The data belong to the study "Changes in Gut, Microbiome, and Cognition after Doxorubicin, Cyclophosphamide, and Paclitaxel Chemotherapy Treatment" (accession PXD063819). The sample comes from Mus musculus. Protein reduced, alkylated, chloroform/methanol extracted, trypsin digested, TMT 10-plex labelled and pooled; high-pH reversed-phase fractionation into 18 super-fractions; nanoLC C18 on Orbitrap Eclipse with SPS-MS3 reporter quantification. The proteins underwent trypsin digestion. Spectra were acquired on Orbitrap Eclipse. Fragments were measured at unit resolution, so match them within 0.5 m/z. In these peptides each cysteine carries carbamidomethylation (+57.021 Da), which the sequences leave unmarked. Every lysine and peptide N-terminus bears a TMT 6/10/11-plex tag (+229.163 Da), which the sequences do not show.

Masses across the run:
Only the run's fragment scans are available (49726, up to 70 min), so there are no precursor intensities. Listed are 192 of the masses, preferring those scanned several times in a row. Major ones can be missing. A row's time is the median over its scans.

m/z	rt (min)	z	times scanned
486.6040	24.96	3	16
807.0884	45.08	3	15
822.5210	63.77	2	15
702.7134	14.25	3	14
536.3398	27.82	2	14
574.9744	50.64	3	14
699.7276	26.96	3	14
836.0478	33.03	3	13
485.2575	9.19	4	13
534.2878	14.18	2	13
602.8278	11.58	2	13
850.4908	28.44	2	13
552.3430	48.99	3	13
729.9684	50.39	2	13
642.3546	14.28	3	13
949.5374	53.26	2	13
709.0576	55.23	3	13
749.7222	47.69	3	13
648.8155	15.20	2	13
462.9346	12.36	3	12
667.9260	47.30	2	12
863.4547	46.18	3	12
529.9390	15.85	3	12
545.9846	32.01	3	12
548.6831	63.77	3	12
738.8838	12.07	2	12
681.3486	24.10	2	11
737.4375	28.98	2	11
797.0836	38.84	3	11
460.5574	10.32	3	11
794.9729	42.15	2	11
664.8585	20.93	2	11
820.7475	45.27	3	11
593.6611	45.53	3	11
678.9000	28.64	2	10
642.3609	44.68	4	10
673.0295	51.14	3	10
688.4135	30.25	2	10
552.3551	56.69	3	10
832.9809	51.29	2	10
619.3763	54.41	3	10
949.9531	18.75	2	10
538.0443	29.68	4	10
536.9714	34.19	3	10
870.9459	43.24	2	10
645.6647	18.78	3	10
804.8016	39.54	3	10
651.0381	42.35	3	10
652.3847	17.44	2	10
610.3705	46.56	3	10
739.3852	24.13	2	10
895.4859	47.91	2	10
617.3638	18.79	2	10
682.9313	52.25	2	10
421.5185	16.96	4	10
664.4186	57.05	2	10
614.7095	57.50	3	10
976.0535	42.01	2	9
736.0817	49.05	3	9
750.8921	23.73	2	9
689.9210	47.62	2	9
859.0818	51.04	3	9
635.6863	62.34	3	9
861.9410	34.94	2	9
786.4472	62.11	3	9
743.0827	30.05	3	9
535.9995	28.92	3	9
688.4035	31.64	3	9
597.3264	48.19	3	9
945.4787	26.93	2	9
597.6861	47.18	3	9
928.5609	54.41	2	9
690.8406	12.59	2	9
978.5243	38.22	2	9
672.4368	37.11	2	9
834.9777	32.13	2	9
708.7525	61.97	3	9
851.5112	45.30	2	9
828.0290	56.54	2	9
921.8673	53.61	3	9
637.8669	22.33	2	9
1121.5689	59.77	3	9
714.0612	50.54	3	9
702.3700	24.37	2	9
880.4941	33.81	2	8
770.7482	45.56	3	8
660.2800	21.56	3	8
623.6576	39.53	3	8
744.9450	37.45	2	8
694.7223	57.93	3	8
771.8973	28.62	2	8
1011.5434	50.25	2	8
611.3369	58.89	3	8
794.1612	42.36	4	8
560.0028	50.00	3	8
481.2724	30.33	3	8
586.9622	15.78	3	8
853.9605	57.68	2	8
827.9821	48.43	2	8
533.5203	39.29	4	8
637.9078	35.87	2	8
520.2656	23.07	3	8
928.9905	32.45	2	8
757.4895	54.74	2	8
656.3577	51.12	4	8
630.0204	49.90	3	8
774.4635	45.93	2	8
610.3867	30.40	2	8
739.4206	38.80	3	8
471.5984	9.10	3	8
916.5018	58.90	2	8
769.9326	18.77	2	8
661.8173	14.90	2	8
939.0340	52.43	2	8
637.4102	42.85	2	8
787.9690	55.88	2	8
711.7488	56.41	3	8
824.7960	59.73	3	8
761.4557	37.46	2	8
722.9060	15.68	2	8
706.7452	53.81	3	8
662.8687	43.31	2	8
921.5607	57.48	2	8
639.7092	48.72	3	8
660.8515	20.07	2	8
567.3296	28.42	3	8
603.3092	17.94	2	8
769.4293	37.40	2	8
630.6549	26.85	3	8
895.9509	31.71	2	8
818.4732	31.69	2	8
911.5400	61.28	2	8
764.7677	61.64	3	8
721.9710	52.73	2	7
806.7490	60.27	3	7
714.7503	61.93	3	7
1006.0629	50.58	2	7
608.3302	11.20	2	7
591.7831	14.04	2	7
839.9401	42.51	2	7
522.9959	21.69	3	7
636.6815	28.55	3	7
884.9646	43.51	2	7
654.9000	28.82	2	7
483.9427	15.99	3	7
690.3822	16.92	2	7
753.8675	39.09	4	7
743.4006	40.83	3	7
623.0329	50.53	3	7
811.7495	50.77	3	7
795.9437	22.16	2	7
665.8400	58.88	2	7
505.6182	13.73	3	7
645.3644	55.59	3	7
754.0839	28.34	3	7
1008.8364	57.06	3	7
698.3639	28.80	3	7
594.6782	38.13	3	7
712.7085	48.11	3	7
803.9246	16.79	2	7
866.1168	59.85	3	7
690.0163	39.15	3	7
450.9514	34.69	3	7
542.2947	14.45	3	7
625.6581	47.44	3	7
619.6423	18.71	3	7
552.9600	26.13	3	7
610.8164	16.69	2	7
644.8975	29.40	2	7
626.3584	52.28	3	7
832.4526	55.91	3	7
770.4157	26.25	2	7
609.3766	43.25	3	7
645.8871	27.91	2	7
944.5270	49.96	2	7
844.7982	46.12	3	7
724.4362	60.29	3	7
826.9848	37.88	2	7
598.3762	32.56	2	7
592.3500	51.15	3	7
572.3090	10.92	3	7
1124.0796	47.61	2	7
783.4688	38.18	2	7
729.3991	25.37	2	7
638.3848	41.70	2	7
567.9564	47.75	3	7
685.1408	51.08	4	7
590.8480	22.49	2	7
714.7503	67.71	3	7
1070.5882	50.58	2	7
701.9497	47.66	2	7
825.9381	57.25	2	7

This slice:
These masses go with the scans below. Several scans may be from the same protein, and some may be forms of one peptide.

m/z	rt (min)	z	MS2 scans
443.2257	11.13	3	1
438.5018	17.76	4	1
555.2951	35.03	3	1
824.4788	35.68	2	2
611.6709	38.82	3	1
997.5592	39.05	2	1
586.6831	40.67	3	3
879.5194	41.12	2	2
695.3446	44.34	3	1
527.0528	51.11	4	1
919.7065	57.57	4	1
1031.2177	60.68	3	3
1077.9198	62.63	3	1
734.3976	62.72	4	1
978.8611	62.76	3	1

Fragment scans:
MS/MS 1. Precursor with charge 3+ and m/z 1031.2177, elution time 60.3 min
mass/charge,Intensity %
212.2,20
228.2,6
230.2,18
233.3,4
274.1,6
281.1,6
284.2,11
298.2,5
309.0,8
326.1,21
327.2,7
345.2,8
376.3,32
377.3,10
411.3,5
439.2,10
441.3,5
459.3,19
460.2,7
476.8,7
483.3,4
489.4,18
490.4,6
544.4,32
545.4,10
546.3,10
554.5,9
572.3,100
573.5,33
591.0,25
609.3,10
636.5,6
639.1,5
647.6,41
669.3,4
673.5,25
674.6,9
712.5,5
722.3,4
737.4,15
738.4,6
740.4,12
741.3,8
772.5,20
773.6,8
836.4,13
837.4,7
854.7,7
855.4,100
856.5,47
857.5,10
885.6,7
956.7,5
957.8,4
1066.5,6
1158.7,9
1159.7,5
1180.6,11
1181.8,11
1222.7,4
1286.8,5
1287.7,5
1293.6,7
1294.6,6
Fragment assignments: 376.3 (y(1)) | 489.4 (y(2)) | 636.5 (y(3)) | 737.4 (y(4)) | 836.4 (y(5)) | 1222.7 (y(9)) | 956.7 (y(16)(2+)) | 345.2 (b(1)) | 459.3 (b(3)) | 230.2 (b(3)(2+)) | 572.3 (b(4)) | 669.3 (b(5)) | 740.4 (b(6)) | 855.4 (b(7)) | 1066.5 (b(9)) | 1180.6 (b(10)) | 591.0 (b(10)(2+)) | 441.3 (b(3)-H2O) | 544.4 (a(4)) | 712.5 (a(6)) | 647.6 (y(10)(2+) or b(11)(2+)) | 377.3 (y(1) iso1) | 460.2 (b(3) iso1) | 490.4 (y(2) iso1) | 573.5 (b(4) iso1) | 738.4 (y(4) iso1) | 856.5 (b(7) iso1)
Suggested sequence: DGGIPADPNNIFLSTGASDAIVTM[+15.9949]LK [very strong]
From: Alanine aminotransferase 1 (Gpt, Q8QZR5)

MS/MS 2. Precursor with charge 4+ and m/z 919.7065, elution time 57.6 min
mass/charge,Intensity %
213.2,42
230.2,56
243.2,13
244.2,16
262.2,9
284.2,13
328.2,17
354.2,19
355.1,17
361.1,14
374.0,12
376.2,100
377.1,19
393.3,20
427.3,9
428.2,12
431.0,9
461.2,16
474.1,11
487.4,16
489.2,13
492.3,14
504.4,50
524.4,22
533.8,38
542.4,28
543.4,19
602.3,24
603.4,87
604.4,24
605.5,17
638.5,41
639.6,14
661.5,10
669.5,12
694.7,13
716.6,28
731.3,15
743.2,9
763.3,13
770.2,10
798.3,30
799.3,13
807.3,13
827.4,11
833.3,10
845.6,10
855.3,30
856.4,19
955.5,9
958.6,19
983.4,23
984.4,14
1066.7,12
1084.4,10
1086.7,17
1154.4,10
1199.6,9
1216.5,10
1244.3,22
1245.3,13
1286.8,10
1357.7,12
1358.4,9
Fragment assignments: 376.2 (y(1)) | 504.4 (y(2)) | 603.4 (y(3)) | 716.6 (y(4)) | 958.6 (y(6)) | 1086.7 (y(7)) | 1199.6 (y(8)) | 1286.8 (y(9)) | 393.3 (b(1)) | 524.4 (b(2)) | 638.5 (b(3)) | 798.3 (b(4)) | 855.3 (b(5)) | 983.4 (b(6)) | 1084.4 (b(7)) | 1244.3 (b(8)) | 487.4 (y(2)-NH3) | 827.4 (a(5) or y(5)-NH3) | 1216.5 (a(8) or y(19)(2+)) | 1357.7 (b(9) or y(10)) | 377.1 (y(1) iso1) | 604.4 (y(3) iso1) | 639.6 (b(3) iso1) | 799.3 (b(4) iso1) | 856.4 (b(5) iso1) | 984.4 (b(6) iso1) | 1245.3 (b(8) iso1)
Suggested sequence: YMNCGQTCIAPDYILCEASLQNQIVQK [very strong]
From: Aldehyde dehydrogenase family 3 member A2 (Aldh3a2, P47740)

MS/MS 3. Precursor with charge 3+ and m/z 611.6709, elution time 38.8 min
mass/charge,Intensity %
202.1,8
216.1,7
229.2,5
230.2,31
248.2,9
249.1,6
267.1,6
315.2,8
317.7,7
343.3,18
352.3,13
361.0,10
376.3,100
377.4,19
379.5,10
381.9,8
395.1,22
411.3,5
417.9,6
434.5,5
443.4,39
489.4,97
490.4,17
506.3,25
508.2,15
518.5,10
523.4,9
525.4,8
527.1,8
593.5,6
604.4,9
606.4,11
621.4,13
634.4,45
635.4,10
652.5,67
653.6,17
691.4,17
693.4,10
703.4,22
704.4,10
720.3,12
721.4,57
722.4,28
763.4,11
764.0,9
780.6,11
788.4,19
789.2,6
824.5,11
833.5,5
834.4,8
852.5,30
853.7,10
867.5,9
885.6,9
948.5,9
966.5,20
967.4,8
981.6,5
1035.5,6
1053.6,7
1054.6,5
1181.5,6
Fragment assignments: 376.3 (y(1)) | 489.4 (y(2)) | 652.5 (y(3)) | 780.6 (y(4)) | 867.5 (y(5)) | 434.5 (y(5)(2+)) | 981.6 (y(6)) | 343.3 (b(1)) | 506.3 (b(2)) | 634.4 (b(3)) | 721.4 (b(4)) | 852.5 (b(5)) | 966.5 (b(6)) | 1053.6 (b(7)) | 1181.5 (b(8)) | 703.4 (b(4)-H2O) | 834.4 (b(5)-H2O) | 417.9 (b(5)-H2O(2+)) | 948.5 (b(6)-H2O) | 1035.5 (b(7)-H2O) | 518.5 (b(7)-H2O(2+)) | 720.3 (b(10)-H2O(2+)) | 315.2 (a(1)) | 606.4 (a(3)) | 693.4 (a(4)) | 377.4 (y(1) iso1) | 490.4 (y(2) iso1) | 635.4 (b(3) iso1) | 653.6 (y(3) iso1) | 722.4 (b(4) iso1) | 967.4 (b(6) iso1) | 1054.6 (b(7) iso1)
Suggested sequence: LYQSMNSQYLK [very strong]
From: Lysosomal protective protein (Ctsa, P16675)

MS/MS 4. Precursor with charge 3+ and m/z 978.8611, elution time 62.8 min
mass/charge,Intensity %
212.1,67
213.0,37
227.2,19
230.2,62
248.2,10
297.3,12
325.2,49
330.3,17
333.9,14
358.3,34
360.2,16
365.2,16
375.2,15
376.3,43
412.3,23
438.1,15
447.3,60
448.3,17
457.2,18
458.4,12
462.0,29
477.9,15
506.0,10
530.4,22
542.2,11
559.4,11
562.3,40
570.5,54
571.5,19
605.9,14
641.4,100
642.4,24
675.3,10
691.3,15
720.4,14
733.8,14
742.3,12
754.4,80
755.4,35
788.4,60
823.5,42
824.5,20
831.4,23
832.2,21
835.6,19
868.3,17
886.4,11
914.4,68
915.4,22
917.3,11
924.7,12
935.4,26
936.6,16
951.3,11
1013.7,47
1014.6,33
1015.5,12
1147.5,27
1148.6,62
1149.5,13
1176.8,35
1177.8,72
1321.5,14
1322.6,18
Fragment assignments: 376.3 (y(1)) | 447.3 (y(2)) | 562.3 (y(3)) | 691.3 (y(4)) | 788.4 (y(5)) | 935.4 (y(6)) | 1147.5 (y(8)) | 1321.5 (y(10)) | 831.4 (y(13)(2+)) | 457.2 (b(2)) | 570.5 (b(3)) | 641.4 (b(4)) | 754.4 (b(5)) | 914.4 (b(6)) | 1013.7 (b(7)) | 1176.8 (b(8)) | 330.3 (a(1)) | 358.3 (b(1) or y(1)-H2O) | 448.3 (y(2) iso1) | 571.5 (b(3) iso1) | 642.4 (b(4) iso1) | 755.4 (b(5) iso1) | 915.4 (b(6) iso1) | 1014.6 (b(7) iso1)
Suggested sequence: QVLALCVYPNLLSSPDFPEDAK [very strong]
From: Alanine aminotransferase 1 (Gpt, Q8QZR5)

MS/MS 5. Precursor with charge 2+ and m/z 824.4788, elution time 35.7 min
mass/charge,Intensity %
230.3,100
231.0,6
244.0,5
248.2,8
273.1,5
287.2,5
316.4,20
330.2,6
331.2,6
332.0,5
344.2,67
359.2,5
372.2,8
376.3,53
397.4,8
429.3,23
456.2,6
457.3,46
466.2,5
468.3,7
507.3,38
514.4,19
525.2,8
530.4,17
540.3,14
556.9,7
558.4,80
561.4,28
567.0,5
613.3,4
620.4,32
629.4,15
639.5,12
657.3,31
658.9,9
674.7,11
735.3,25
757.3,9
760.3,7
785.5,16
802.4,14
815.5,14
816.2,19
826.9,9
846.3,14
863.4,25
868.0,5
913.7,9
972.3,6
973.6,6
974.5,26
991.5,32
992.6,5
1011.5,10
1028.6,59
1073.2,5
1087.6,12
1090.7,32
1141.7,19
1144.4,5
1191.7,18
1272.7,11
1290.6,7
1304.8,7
Fragment assignments: 376.3 (y(1)) | 507.3 (y(2)) | 620.4 (y(3)) | 735.3 (y(4)) | 863.4 (y(5)) | 991.5 (y(6)) | 1090.7 (y(7)) | 1191.7 (y(8)) | 1304.8 (y(9)) | 344.2 (b(1)) | 457.3 (b(2)) | 558.4 (b(3)) | 657.3 (b(4)) | 785.5 (b(5)) | 913.7 (b(6)) | 1028.6 (b(7)) | 1141.7 (b(8)) | 1272.7 (b(9)) | 359.2 (y(1)-NH3) | 973.6 (y(6)-H2O) | 974.5 (y(6)-NH3) | 540.3 (b(3)-H2O) | 639.5 (b(4)-H2O) | 1011.5 (b(7)-NH3) | 316.4 (a(1)) | 429.3 (a(2)) | 530.4 (a(3)) | 629.4 (a(4)) | 815.5 (precursor-H2O(2+)) | 992.6 (y(6) iso1)
Suggested sequence: NLTVQQDIMK [very strong]
From: Hydroxyacylglutathione hydrolase, mitochondrial (Hagh, Q99KB8)

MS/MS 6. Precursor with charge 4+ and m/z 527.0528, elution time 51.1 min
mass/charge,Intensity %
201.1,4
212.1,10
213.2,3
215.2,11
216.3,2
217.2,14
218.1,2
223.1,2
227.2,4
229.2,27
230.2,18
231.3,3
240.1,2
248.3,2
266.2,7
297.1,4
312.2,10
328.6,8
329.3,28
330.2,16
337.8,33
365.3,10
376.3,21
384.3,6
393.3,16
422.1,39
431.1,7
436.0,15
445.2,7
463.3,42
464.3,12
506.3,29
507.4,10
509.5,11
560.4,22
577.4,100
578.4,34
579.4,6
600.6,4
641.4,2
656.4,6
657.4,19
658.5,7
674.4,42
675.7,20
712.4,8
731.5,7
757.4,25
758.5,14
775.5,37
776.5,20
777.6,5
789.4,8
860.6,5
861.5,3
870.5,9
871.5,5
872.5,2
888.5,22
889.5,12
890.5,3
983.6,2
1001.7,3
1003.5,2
Fragment assignments: 376.3 (y(1)) | 463.3 (y(2)) | 789.4 (y(5)) | 888.5 (y(6)) | 1003.5 (y(7)) | 393.3 (b(1)) | 506.3 (b(2)) | 775.5 (b(5)) | 1001.7 (b(7)) | 757.4 (b(5)-H2O) | 983.6 (b(7)-H2O) | 365.3 (a(1)) | 860.6 (a(6)) | 337.8 (y(4)(2+) or b(4)(2+)) | 577.4 (y(3) or b(3)) | 674.4 (y(4) or b(4)) | 870.5 (y(6)-H2O or b(6)-H2O) | 464.3 (y(2) iso1) | 507.4 (b(2) iso1) | 758.5 (b(5)-H2O iso1) | 776.5 (b(5) iso1) | 889.5 (y(6) iso1)
Suggested sequence: YLAPTILTDVDPNSK [very strong]
From: Aldehyde dehydrogenase family 3 member A2 (Aldh3a2, P47740)

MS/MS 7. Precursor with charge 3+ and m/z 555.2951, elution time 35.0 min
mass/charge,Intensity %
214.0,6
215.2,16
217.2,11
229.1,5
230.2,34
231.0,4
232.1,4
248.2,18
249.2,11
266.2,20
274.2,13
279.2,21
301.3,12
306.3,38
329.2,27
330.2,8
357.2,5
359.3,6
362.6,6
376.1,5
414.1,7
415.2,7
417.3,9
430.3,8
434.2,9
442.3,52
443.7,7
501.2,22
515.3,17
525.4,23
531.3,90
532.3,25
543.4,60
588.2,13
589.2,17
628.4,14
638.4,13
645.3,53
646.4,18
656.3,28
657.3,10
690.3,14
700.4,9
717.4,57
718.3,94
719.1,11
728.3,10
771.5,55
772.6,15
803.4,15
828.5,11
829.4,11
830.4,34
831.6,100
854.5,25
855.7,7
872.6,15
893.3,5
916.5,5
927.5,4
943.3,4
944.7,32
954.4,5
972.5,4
Fragment assignments: 274.2 (y(2)) | 434.2 (y(3)) | 531.3 (y(4)) | 266.2 (y(4)(2+)) | 645.3 (y(5)) | 893.3 (y(7)) | 329.2 (b(1)) | 442.3 (b(2)) | 543.4 (b(3)) | 656.3 (b(4)) | 771.5 (b(5)) | 872.6 (b(6)) | 525.4 (b(3)-H2O) | 638.4 (b(4)-H2O) | 854.5 (b(6)-H2O) | 501.2 (b(7)-H2O(2+)) | 301.3 (a(1)) | 515.3 (a(3)) | 628.4 (y(5)-NH3 or a(4)) | 532.3 (y(4) iso1) | 646.4 (y(5) iso1) | 657.3 (b(4) iso1) | 772.6 (b(5) iso1) | 855.7 (b(6)-H2O iso1)
Suggested sequence: VLTLDTM[+15.9949]NPCVR [very strong]
From: Alanine aminotransferase 1 (Gpt, Q8QZR5)

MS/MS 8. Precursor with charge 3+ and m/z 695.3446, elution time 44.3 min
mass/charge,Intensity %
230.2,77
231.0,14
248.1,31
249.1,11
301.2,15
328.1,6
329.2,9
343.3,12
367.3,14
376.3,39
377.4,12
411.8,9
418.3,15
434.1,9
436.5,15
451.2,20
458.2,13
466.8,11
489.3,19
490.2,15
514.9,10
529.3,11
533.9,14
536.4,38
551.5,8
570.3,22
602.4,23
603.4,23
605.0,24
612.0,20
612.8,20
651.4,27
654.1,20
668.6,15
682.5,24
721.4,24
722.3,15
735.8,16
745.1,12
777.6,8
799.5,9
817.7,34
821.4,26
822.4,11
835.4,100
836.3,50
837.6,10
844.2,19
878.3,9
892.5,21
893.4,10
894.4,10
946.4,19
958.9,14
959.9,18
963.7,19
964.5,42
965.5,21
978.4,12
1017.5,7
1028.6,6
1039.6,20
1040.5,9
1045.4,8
Fragment assignments: 376.3 (y(1)) | 536.4 (y(2)) | 651.4 (y(3)) | 821.4 (y(5)) | 892.5 (y(6)) | 1039.6 (y(7)) | 682.5 (y(10)(2+)) | 721.4 (b(4)) | 835.4 (b(5)) | 1045.4 (b(7)) | 1028.6 (b(7)-NH3) | 1017.5 (a(7)) | 377.4 (y(1) iso1) | 822.4 (y(5) iso1) | 836.3 (b(5) iso1) | 893.4 (y(6) iso1) | 1040.5 (y(7) iso1)
Suggested sequence: CSEDNPLFAGIDCK [very strong]
From: Sarcoplasmic/endoplasmic reticulum calcium ATPase 3 (Atp2a3, Q64518)

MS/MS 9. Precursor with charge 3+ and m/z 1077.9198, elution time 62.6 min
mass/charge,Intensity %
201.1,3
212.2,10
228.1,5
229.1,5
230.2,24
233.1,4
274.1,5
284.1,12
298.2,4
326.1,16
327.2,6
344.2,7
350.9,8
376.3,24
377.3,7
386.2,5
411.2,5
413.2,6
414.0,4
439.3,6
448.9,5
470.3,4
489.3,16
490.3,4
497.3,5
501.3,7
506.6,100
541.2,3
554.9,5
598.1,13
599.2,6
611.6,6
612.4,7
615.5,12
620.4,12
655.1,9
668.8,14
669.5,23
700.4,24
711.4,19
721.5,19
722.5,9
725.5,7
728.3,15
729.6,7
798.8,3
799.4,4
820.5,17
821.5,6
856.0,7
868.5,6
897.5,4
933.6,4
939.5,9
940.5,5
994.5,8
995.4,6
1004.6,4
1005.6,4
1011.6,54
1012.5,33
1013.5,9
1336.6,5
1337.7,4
Fragment assignments: 376.3 (y(1)) | 489.3 (y(2)) | 620.4 (y(3)) | 721.5 (y(4)) | 820.5 (y(5)) | 933.6 (y(6)) | 1004.6 (y(7)) | 386.2 (b(1)) | 501.3 (b(2)) | 615.5 (b(4)) | 728.3 (b(5)) | 413.2 (b(6)(2+)) | 448.9 (b(7)(2+)) | 1011.6 (b(8)) | 506.6 (b(8)(2+)) | 554.9 (b(9)(2+)) | 1336.6 (b(11)) | 668.8 (b(11)(2+)) | 725.5 (b(12)(2+)) | 939.5 (y(16)-H2O(2+)) | 541.2 (b(3)-NH3) | 711.4 (b(5)-NH3) | 994.5 (b(8)-NH3) | 700.4 (a(5)) | 377.3 (y(1) iso1) | 490.3 (y(2) iso1) | 722.5 (y(4) iso1) | 821.5 (y(5) iso1) | 995.4 (b(8)-NH3 iso1) | 1012.5 (b(8) iso1)
Suggested sequence: RDGGIPADPNNIFLSTGASDAIVTMLK [very strong]
From: Alanine aminotransferase 1 (Gpt, Q8QZR5)

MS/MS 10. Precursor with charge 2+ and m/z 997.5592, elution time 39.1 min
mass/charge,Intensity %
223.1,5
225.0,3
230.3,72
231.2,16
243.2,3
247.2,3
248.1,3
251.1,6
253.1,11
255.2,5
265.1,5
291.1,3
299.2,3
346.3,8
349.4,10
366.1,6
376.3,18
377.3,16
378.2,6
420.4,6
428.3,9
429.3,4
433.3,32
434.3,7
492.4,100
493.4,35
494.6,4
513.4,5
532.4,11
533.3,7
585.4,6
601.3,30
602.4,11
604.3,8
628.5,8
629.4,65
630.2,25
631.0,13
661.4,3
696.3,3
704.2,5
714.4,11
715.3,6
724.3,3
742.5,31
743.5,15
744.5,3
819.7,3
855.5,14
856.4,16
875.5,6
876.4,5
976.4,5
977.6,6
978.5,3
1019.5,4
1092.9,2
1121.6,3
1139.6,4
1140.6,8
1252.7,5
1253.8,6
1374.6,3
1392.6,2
Fragment assignments: 376.3 (y(1)) | 433.3 (y(2)) | 532.4 (y(3)) | 875.5 (y(7)) | 1139.6 (y(9)) | 1252.7 (y(10)) | 377.3 (b(1)) | 492.4 (b(2)) | 629.4 (b(3)) | 742.5 (b(4)) | 855.5 (b(5)) | 585.4 (y(4)-H2O) | 1121.6 (y(9)-H2O) | 349.4 (a(1)) | 601.3 (a(3)) | 714.4 (a(4)) | 378.2 (b(1) iso1) | 434.3 (y(2) iso1) | 493.4 (b(2) iso1) | 630.2 (b(3) iso1) | 743.5 (b(4) iso1)
Suggested sequence: FDHILYTGNTAVGK [very strong]
From: Aldehyde dehydrogenase family 3 member A2 (Aldh3a2, P47740)

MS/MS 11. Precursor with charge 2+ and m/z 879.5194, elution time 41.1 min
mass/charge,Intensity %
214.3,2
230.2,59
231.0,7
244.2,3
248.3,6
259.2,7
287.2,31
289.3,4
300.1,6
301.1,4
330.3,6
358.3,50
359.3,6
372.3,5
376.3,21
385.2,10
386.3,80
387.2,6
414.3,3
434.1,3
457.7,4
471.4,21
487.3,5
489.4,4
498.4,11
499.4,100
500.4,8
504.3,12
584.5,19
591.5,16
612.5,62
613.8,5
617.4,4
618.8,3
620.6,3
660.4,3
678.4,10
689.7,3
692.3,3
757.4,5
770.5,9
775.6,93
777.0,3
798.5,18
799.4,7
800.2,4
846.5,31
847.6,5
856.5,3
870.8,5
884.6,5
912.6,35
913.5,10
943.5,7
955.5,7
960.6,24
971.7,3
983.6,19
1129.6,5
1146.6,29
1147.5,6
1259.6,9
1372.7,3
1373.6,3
Fragment assignments: 376.3 (y(1)) | 504.3 (y(2)) | 591.5 (y(3)) | 678.4 (y(4)) | 775.6 (y(5)) | 846.5 (y(6)) | 960.6 (y(7)) | 1146.6 (y(8)) | 1259.6 (y(9)) | 287.2 (b(1)) | 386.3 (b(2)) | 499.4 (b(3)) | 612.5 (b(4)) | 798.5 (b(5)) | 912.6 (b(6)) | 983.6 (b(7)) | 487.3 (y(2)-NH3) | 660.4 (y(4)-H2O) | 757.4 (y(5)-H2O) | 943.5 (y(7)-NH3) | 1129.6 (y(8)-NH3) | 259.2 (a(1)) | 358.3 (a(2)) | 471.4 (a(3)) | 584.5 (a(4)) | 770.5 (a(5)) | 884.6 (a(6)) | 387.2 (b(2) iso1) | 500.4 (b(3) iso1) | 799.4 (b(5) iso1) | 847.6 (y(6) iso1) | 913.5 (b(6) iso1) | 1147.5 (y(8) iso1)
Suggested sequence: GVLIWNAPSSQK [very strong]
From: Lymphatic vessel endothelial hyaluronic acid receptor 1 (Lyve1, Q8BHC0)

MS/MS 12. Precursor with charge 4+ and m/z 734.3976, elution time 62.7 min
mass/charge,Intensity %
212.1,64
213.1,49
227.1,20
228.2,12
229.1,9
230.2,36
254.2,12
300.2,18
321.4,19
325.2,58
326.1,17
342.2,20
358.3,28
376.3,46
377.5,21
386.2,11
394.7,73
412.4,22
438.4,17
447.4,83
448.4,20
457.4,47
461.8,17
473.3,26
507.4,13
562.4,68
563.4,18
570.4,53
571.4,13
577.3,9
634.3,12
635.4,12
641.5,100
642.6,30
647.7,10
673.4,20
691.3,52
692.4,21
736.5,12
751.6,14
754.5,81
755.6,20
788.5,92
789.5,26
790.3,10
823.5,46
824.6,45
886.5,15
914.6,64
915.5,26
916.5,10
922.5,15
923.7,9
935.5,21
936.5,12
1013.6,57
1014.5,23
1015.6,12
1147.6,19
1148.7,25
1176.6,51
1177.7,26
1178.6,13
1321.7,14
Same neutral mass as scan 4, in a different charge state and at about the same time. The peaks in common include that scan's y(1), y(2), y(3), y(4), y(5), y(6), y(8) and y(10).
Fragment assignments: 376.3 (y(1)) | 447.4 (y(2)) | 562.4 (y(3)) | 691.3 (y(4)) | 788.5 (y(5)) | 394.7 (y(5)(2+)) | 935.5 (y(6)) | 1147.6 (y(8)) | 1321.7 (y(10)) | 358.3 (b(1)) | 457.4 (b(2)) | 570.4 (b(3)) | 641.5 (b(4)) | 321.4 (b(4)(2+)) | 754.5 (b(5)) | 914.6 (b(6)) | 1013.6 (b(7)) | 1176.6 (b(8)) | 673.4 (y(4)-H2O) | 736.5 (b(5)-H2O) | 1148.7 (a(8)) | 448.4 (y(2) iso1) | 563.4 (y(3) iso1) | 571.4 (b(3) iso1) | 642.6 (b(4) iso1) | 692.4 (y(4) iso1) | 755.6 (b(5) iso1) | 789.5 (y(5) iso1) | 915.5 (b(6) iso1) | 936.5 (y(6) iso1) | 1014.5 (b(7) iso1) | 1177.7 (b(8) iso1)
Suggested sequence: QVLALCVYPNLLSSPDFPEDAK [very strong]
From: Alanine aminotransferase 1 (Gpt, Q8QZR5)

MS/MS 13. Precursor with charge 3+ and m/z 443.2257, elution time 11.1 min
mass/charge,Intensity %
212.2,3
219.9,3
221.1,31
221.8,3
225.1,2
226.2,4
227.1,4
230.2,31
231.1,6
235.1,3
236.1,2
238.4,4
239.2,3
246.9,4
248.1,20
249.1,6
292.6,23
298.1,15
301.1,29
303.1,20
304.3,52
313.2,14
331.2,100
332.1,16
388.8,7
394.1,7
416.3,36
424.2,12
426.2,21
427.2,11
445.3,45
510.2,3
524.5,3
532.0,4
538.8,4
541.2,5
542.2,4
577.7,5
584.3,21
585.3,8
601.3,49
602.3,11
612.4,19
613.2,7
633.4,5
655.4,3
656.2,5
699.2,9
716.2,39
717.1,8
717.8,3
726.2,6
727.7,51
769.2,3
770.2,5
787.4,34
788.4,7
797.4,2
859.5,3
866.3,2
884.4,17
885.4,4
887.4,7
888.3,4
Fragment assignments: 304.3 (y(2)) | 221.1 (y(3)(2+)) | 601.3 (y(4)) | 301.1 (y(4)(2+)) | 716.2 (y(5)) | 787.4 (y(6)) | 884.4 (y(7)) | 331.2 (b(1)) | 541.2 (b(3)) | 612.4 (b(4)) | 727.7 (b(5)) | 887.4 (b(6)) | 424.2 (y(3)-NH3) | 426.2 (b(2)-H2O) | 303.1 (a(1)) | 416.3 (a(2)) | 292.6 (y(4)-NH3(2+) or y(4)-H2O(2+)) | 584.3 (y(4)-NH3 or a(4)) | 602.3 (y(4) iso1) | 613.2 (b(4) iso1) | 717.1 (y(5) iso1) | 788.4 (y(6) iso1) | 885.4 (y(7) iso1) | 888.3 (b(6) iso1)
Suggested sequence: TLPADCHER [very strong]
From: Patatin-like phospholipase domain-containing protein 2 (Pnpla2, Q8BJ56)

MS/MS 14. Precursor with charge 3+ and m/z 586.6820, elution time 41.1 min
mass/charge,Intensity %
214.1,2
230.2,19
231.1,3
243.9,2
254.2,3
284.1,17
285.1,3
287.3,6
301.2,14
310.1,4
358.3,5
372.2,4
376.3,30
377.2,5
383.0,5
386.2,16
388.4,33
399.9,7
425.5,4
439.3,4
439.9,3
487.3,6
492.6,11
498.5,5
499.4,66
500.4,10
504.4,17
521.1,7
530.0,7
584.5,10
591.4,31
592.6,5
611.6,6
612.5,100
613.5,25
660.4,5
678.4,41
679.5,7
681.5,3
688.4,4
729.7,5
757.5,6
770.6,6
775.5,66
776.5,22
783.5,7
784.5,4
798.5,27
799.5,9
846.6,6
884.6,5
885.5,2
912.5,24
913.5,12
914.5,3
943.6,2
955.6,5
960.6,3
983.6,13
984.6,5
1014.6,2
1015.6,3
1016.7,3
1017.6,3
Same neutral mass as scan 11, in a different charge state and at about the same time. Recurring here: that scan's b(7), y(1), y(2), y(3), y(4), y(5), y(6) and y(7).
Fragment assignments: 376.3 (y(1)) | 504.4 (y(2)) | 591.4 (y(3)) | 678.4 (y(4)) | 775.5 (y(5)) | 388.4 (y(5)(2+)) | 846.6 (y(6)) | 960.6 (y(7)) | 287.3 (b(1)) | 386.2 (b(2)) | 499.4 (b(3)) | 612.5 (b(4)) | 798.5 (b(5)) | 912.5 (b(6)) | 983.6 (b(7)) | 492.6 (b(7)(2+)) | 487.3 (y(2)-NH3) | 757.5 (y(5)-H2O) | 943.6 (y(7)-NH3) | 770.6 (a(5)) | 584.5 (b(9)(2+) or a(4)) | 377.2 (y(1) iso1) | 500.4 (b(3) iso1) | 592.6 (y(3) iso1) | 613.5 (b(4) iso1) | 679.5 (y(4) iso1) | 776.5 (y(5) iso1) | 799.5 (b(5) iso1) | 913.5 (b(6) iso1) | 984.6 (b(7) iso1)
Suggested sequence: GVLIWNAPSSQK [very strong]
From: Lymphatic vessel endothelial hyaluronic acid receptor 1 (Lyve1, Q8BHC0)

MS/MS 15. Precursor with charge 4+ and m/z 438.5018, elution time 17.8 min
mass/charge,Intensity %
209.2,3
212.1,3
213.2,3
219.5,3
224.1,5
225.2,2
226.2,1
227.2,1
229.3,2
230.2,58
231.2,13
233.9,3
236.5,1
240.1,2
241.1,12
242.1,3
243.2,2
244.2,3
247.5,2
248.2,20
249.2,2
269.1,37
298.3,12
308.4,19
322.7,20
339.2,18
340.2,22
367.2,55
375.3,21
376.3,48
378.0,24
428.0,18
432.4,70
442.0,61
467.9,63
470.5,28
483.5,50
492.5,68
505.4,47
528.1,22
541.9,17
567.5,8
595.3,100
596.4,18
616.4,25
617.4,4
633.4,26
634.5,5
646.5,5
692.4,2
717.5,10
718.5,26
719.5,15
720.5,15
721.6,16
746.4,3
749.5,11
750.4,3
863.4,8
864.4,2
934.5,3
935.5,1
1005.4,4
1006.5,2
Fragment assignments: 376.3 (y(1)) | 505.4 (y(2)) | 633.4 (y(3)) | 746.4 (y(4)) | 367.2 (b(1)) | 595.3 (b(3)) | 298.3 (b(3)(2+)) | 692.4 (b(4)) | 749.5 (b(5)) | 375.3 (b(5)(2+)) | 863.4 (b(6)) | 432.4 (b(6)(2+)) | 934.5 (b(7)) | 467.9 (b(7)(2+)) | 1005.4 (b(8)) | 616.4 (y(3)-NH3) | 339.2 (a(1)) | 567.5 (a(3)) | 596.4 (b(3) iso1) | 617.4 (y(3)-NH3 iso1) | 750.4 (b(5) iso1) | 864.4 (b(6) iso1) | 935.5 (b(7) iso1) | 1006.5 (b(8) iso1)
Suggested sequence: HVEPGNAAIQEK [very strong]
From: Hydroxyacylglutathione hydrolase, mitochondrial (Hagh, Q99KB8)

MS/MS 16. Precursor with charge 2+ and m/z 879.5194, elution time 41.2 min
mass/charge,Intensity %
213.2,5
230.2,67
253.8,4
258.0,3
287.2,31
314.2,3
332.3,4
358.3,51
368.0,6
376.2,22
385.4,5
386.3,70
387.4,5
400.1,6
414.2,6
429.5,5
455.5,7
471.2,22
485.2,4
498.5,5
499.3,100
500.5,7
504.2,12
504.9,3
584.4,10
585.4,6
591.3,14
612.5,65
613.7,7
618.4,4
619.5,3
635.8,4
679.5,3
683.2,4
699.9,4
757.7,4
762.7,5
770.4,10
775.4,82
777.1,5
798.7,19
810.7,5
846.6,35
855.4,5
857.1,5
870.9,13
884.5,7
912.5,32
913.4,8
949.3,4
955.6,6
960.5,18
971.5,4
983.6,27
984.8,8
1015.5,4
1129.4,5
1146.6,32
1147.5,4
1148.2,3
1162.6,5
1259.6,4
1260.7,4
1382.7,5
The same precursor as scan 11 and at about the same time. Shared peaks include that scan's y(1), y(2), y(3), y(5), y(6), y(7), y(8) and y(9).
Fragment assignments: 376.2 (y(1)) | 504.2 (y(2)) | 591.3 (y(3)) | 775.4 (y(5)) | 846.6 (y(6)) | 960.5 (y(7)) | 1146.6 (y(8)) | 1259.6 (y(9)) | 287.2 (b(1)) | 386.3 (b(2)) | 499.3 (b(3)) | 612.5 (b(4)) | 798.7 (b(5)) | 912.5 (b(6)) | 983.6 (b(7)) | 1382.7 (b(11)) | 358.3 (a(2)) | 471.2 (a(3)) | 584.4 (a(4)) | 770.4 (a(5)) | 884.5 (a(6)) | 955.6 (a(7)) | 387.4 (b(2) iso1) | 500.5 (b(3) iso1) | 913.4 (b(6) iso1) | 984.8 (b(7) iso1) | 1147.5 (y(8) iso1)
Suggested sequence: GVLIWNAPSSQK [very strong]
From: Lymphatic vessel endothelial hyaluronic acid receptor 1 (Lyve1, Q8BHC0)

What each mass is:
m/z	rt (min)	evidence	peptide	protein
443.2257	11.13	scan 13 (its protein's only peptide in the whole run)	TLPADCHER	Pnpla2 (rests on one peptide)
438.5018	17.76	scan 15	HVEPGNAAIQEK	Hagh
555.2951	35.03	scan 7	VLTLDTM[+15.9949]NPCVR	Gpt
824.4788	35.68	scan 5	NLTVQQDIMK	Hagh
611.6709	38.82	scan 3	LYQSMNSQYLK	Ctsa
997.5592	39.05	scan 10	FDHILYTGNTAVGK	Aldh3a2
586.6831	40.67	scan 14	GVLIWNAPSSQK	Lyve1
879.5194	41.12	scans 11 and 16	GVLIWNAPSSQK	Lyve1
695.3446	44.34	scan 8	CSEDNPLFAGIDCK	Atp2a3
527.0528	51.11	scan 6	YLAPTILTDVDPNSK	Aldh3a2
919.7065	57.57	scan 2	YMNCGQTCIAPDYILCEASLQNQIVQK	Aldh3a2
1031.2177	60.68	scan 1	DGGIPADPNNIFLSTGASDAIVTM[+15.9949]LK	Gpt
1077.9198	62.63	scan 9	RDGGIPADPNNIFLSTGASDAIVTMLK	Gpt
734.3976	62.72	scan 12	QVLALCVYPNLLSSPDFPEDAK	Gpt
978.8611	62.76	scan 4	QVLALCVYPNLLSSPDFPEDAK	Gpt

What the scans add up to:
- Scans 1, 4, 7, 9 and 12: 4 peptides of Alanine aminotransferase 1 (Gpt, Q8QZR5). These scans cover residues 20-31, 84-105 and 143-169 of its 496 residues.
- Scans 2, 6 and 10: 3 peptides of Aldehyde dehydrogenase family 3 member A2 (Aldh3a2, P47740). These scans cover residues 178-191, 234-260 and 312-326 of its 484 residues.
- Scans 5 and 15: 2 peptides of Hydroxyacylglutathione hydrolase, mitochondrial (Hagh, Q99KB8). These scans cover residues 42-51 and 234-245 of its 309 residues.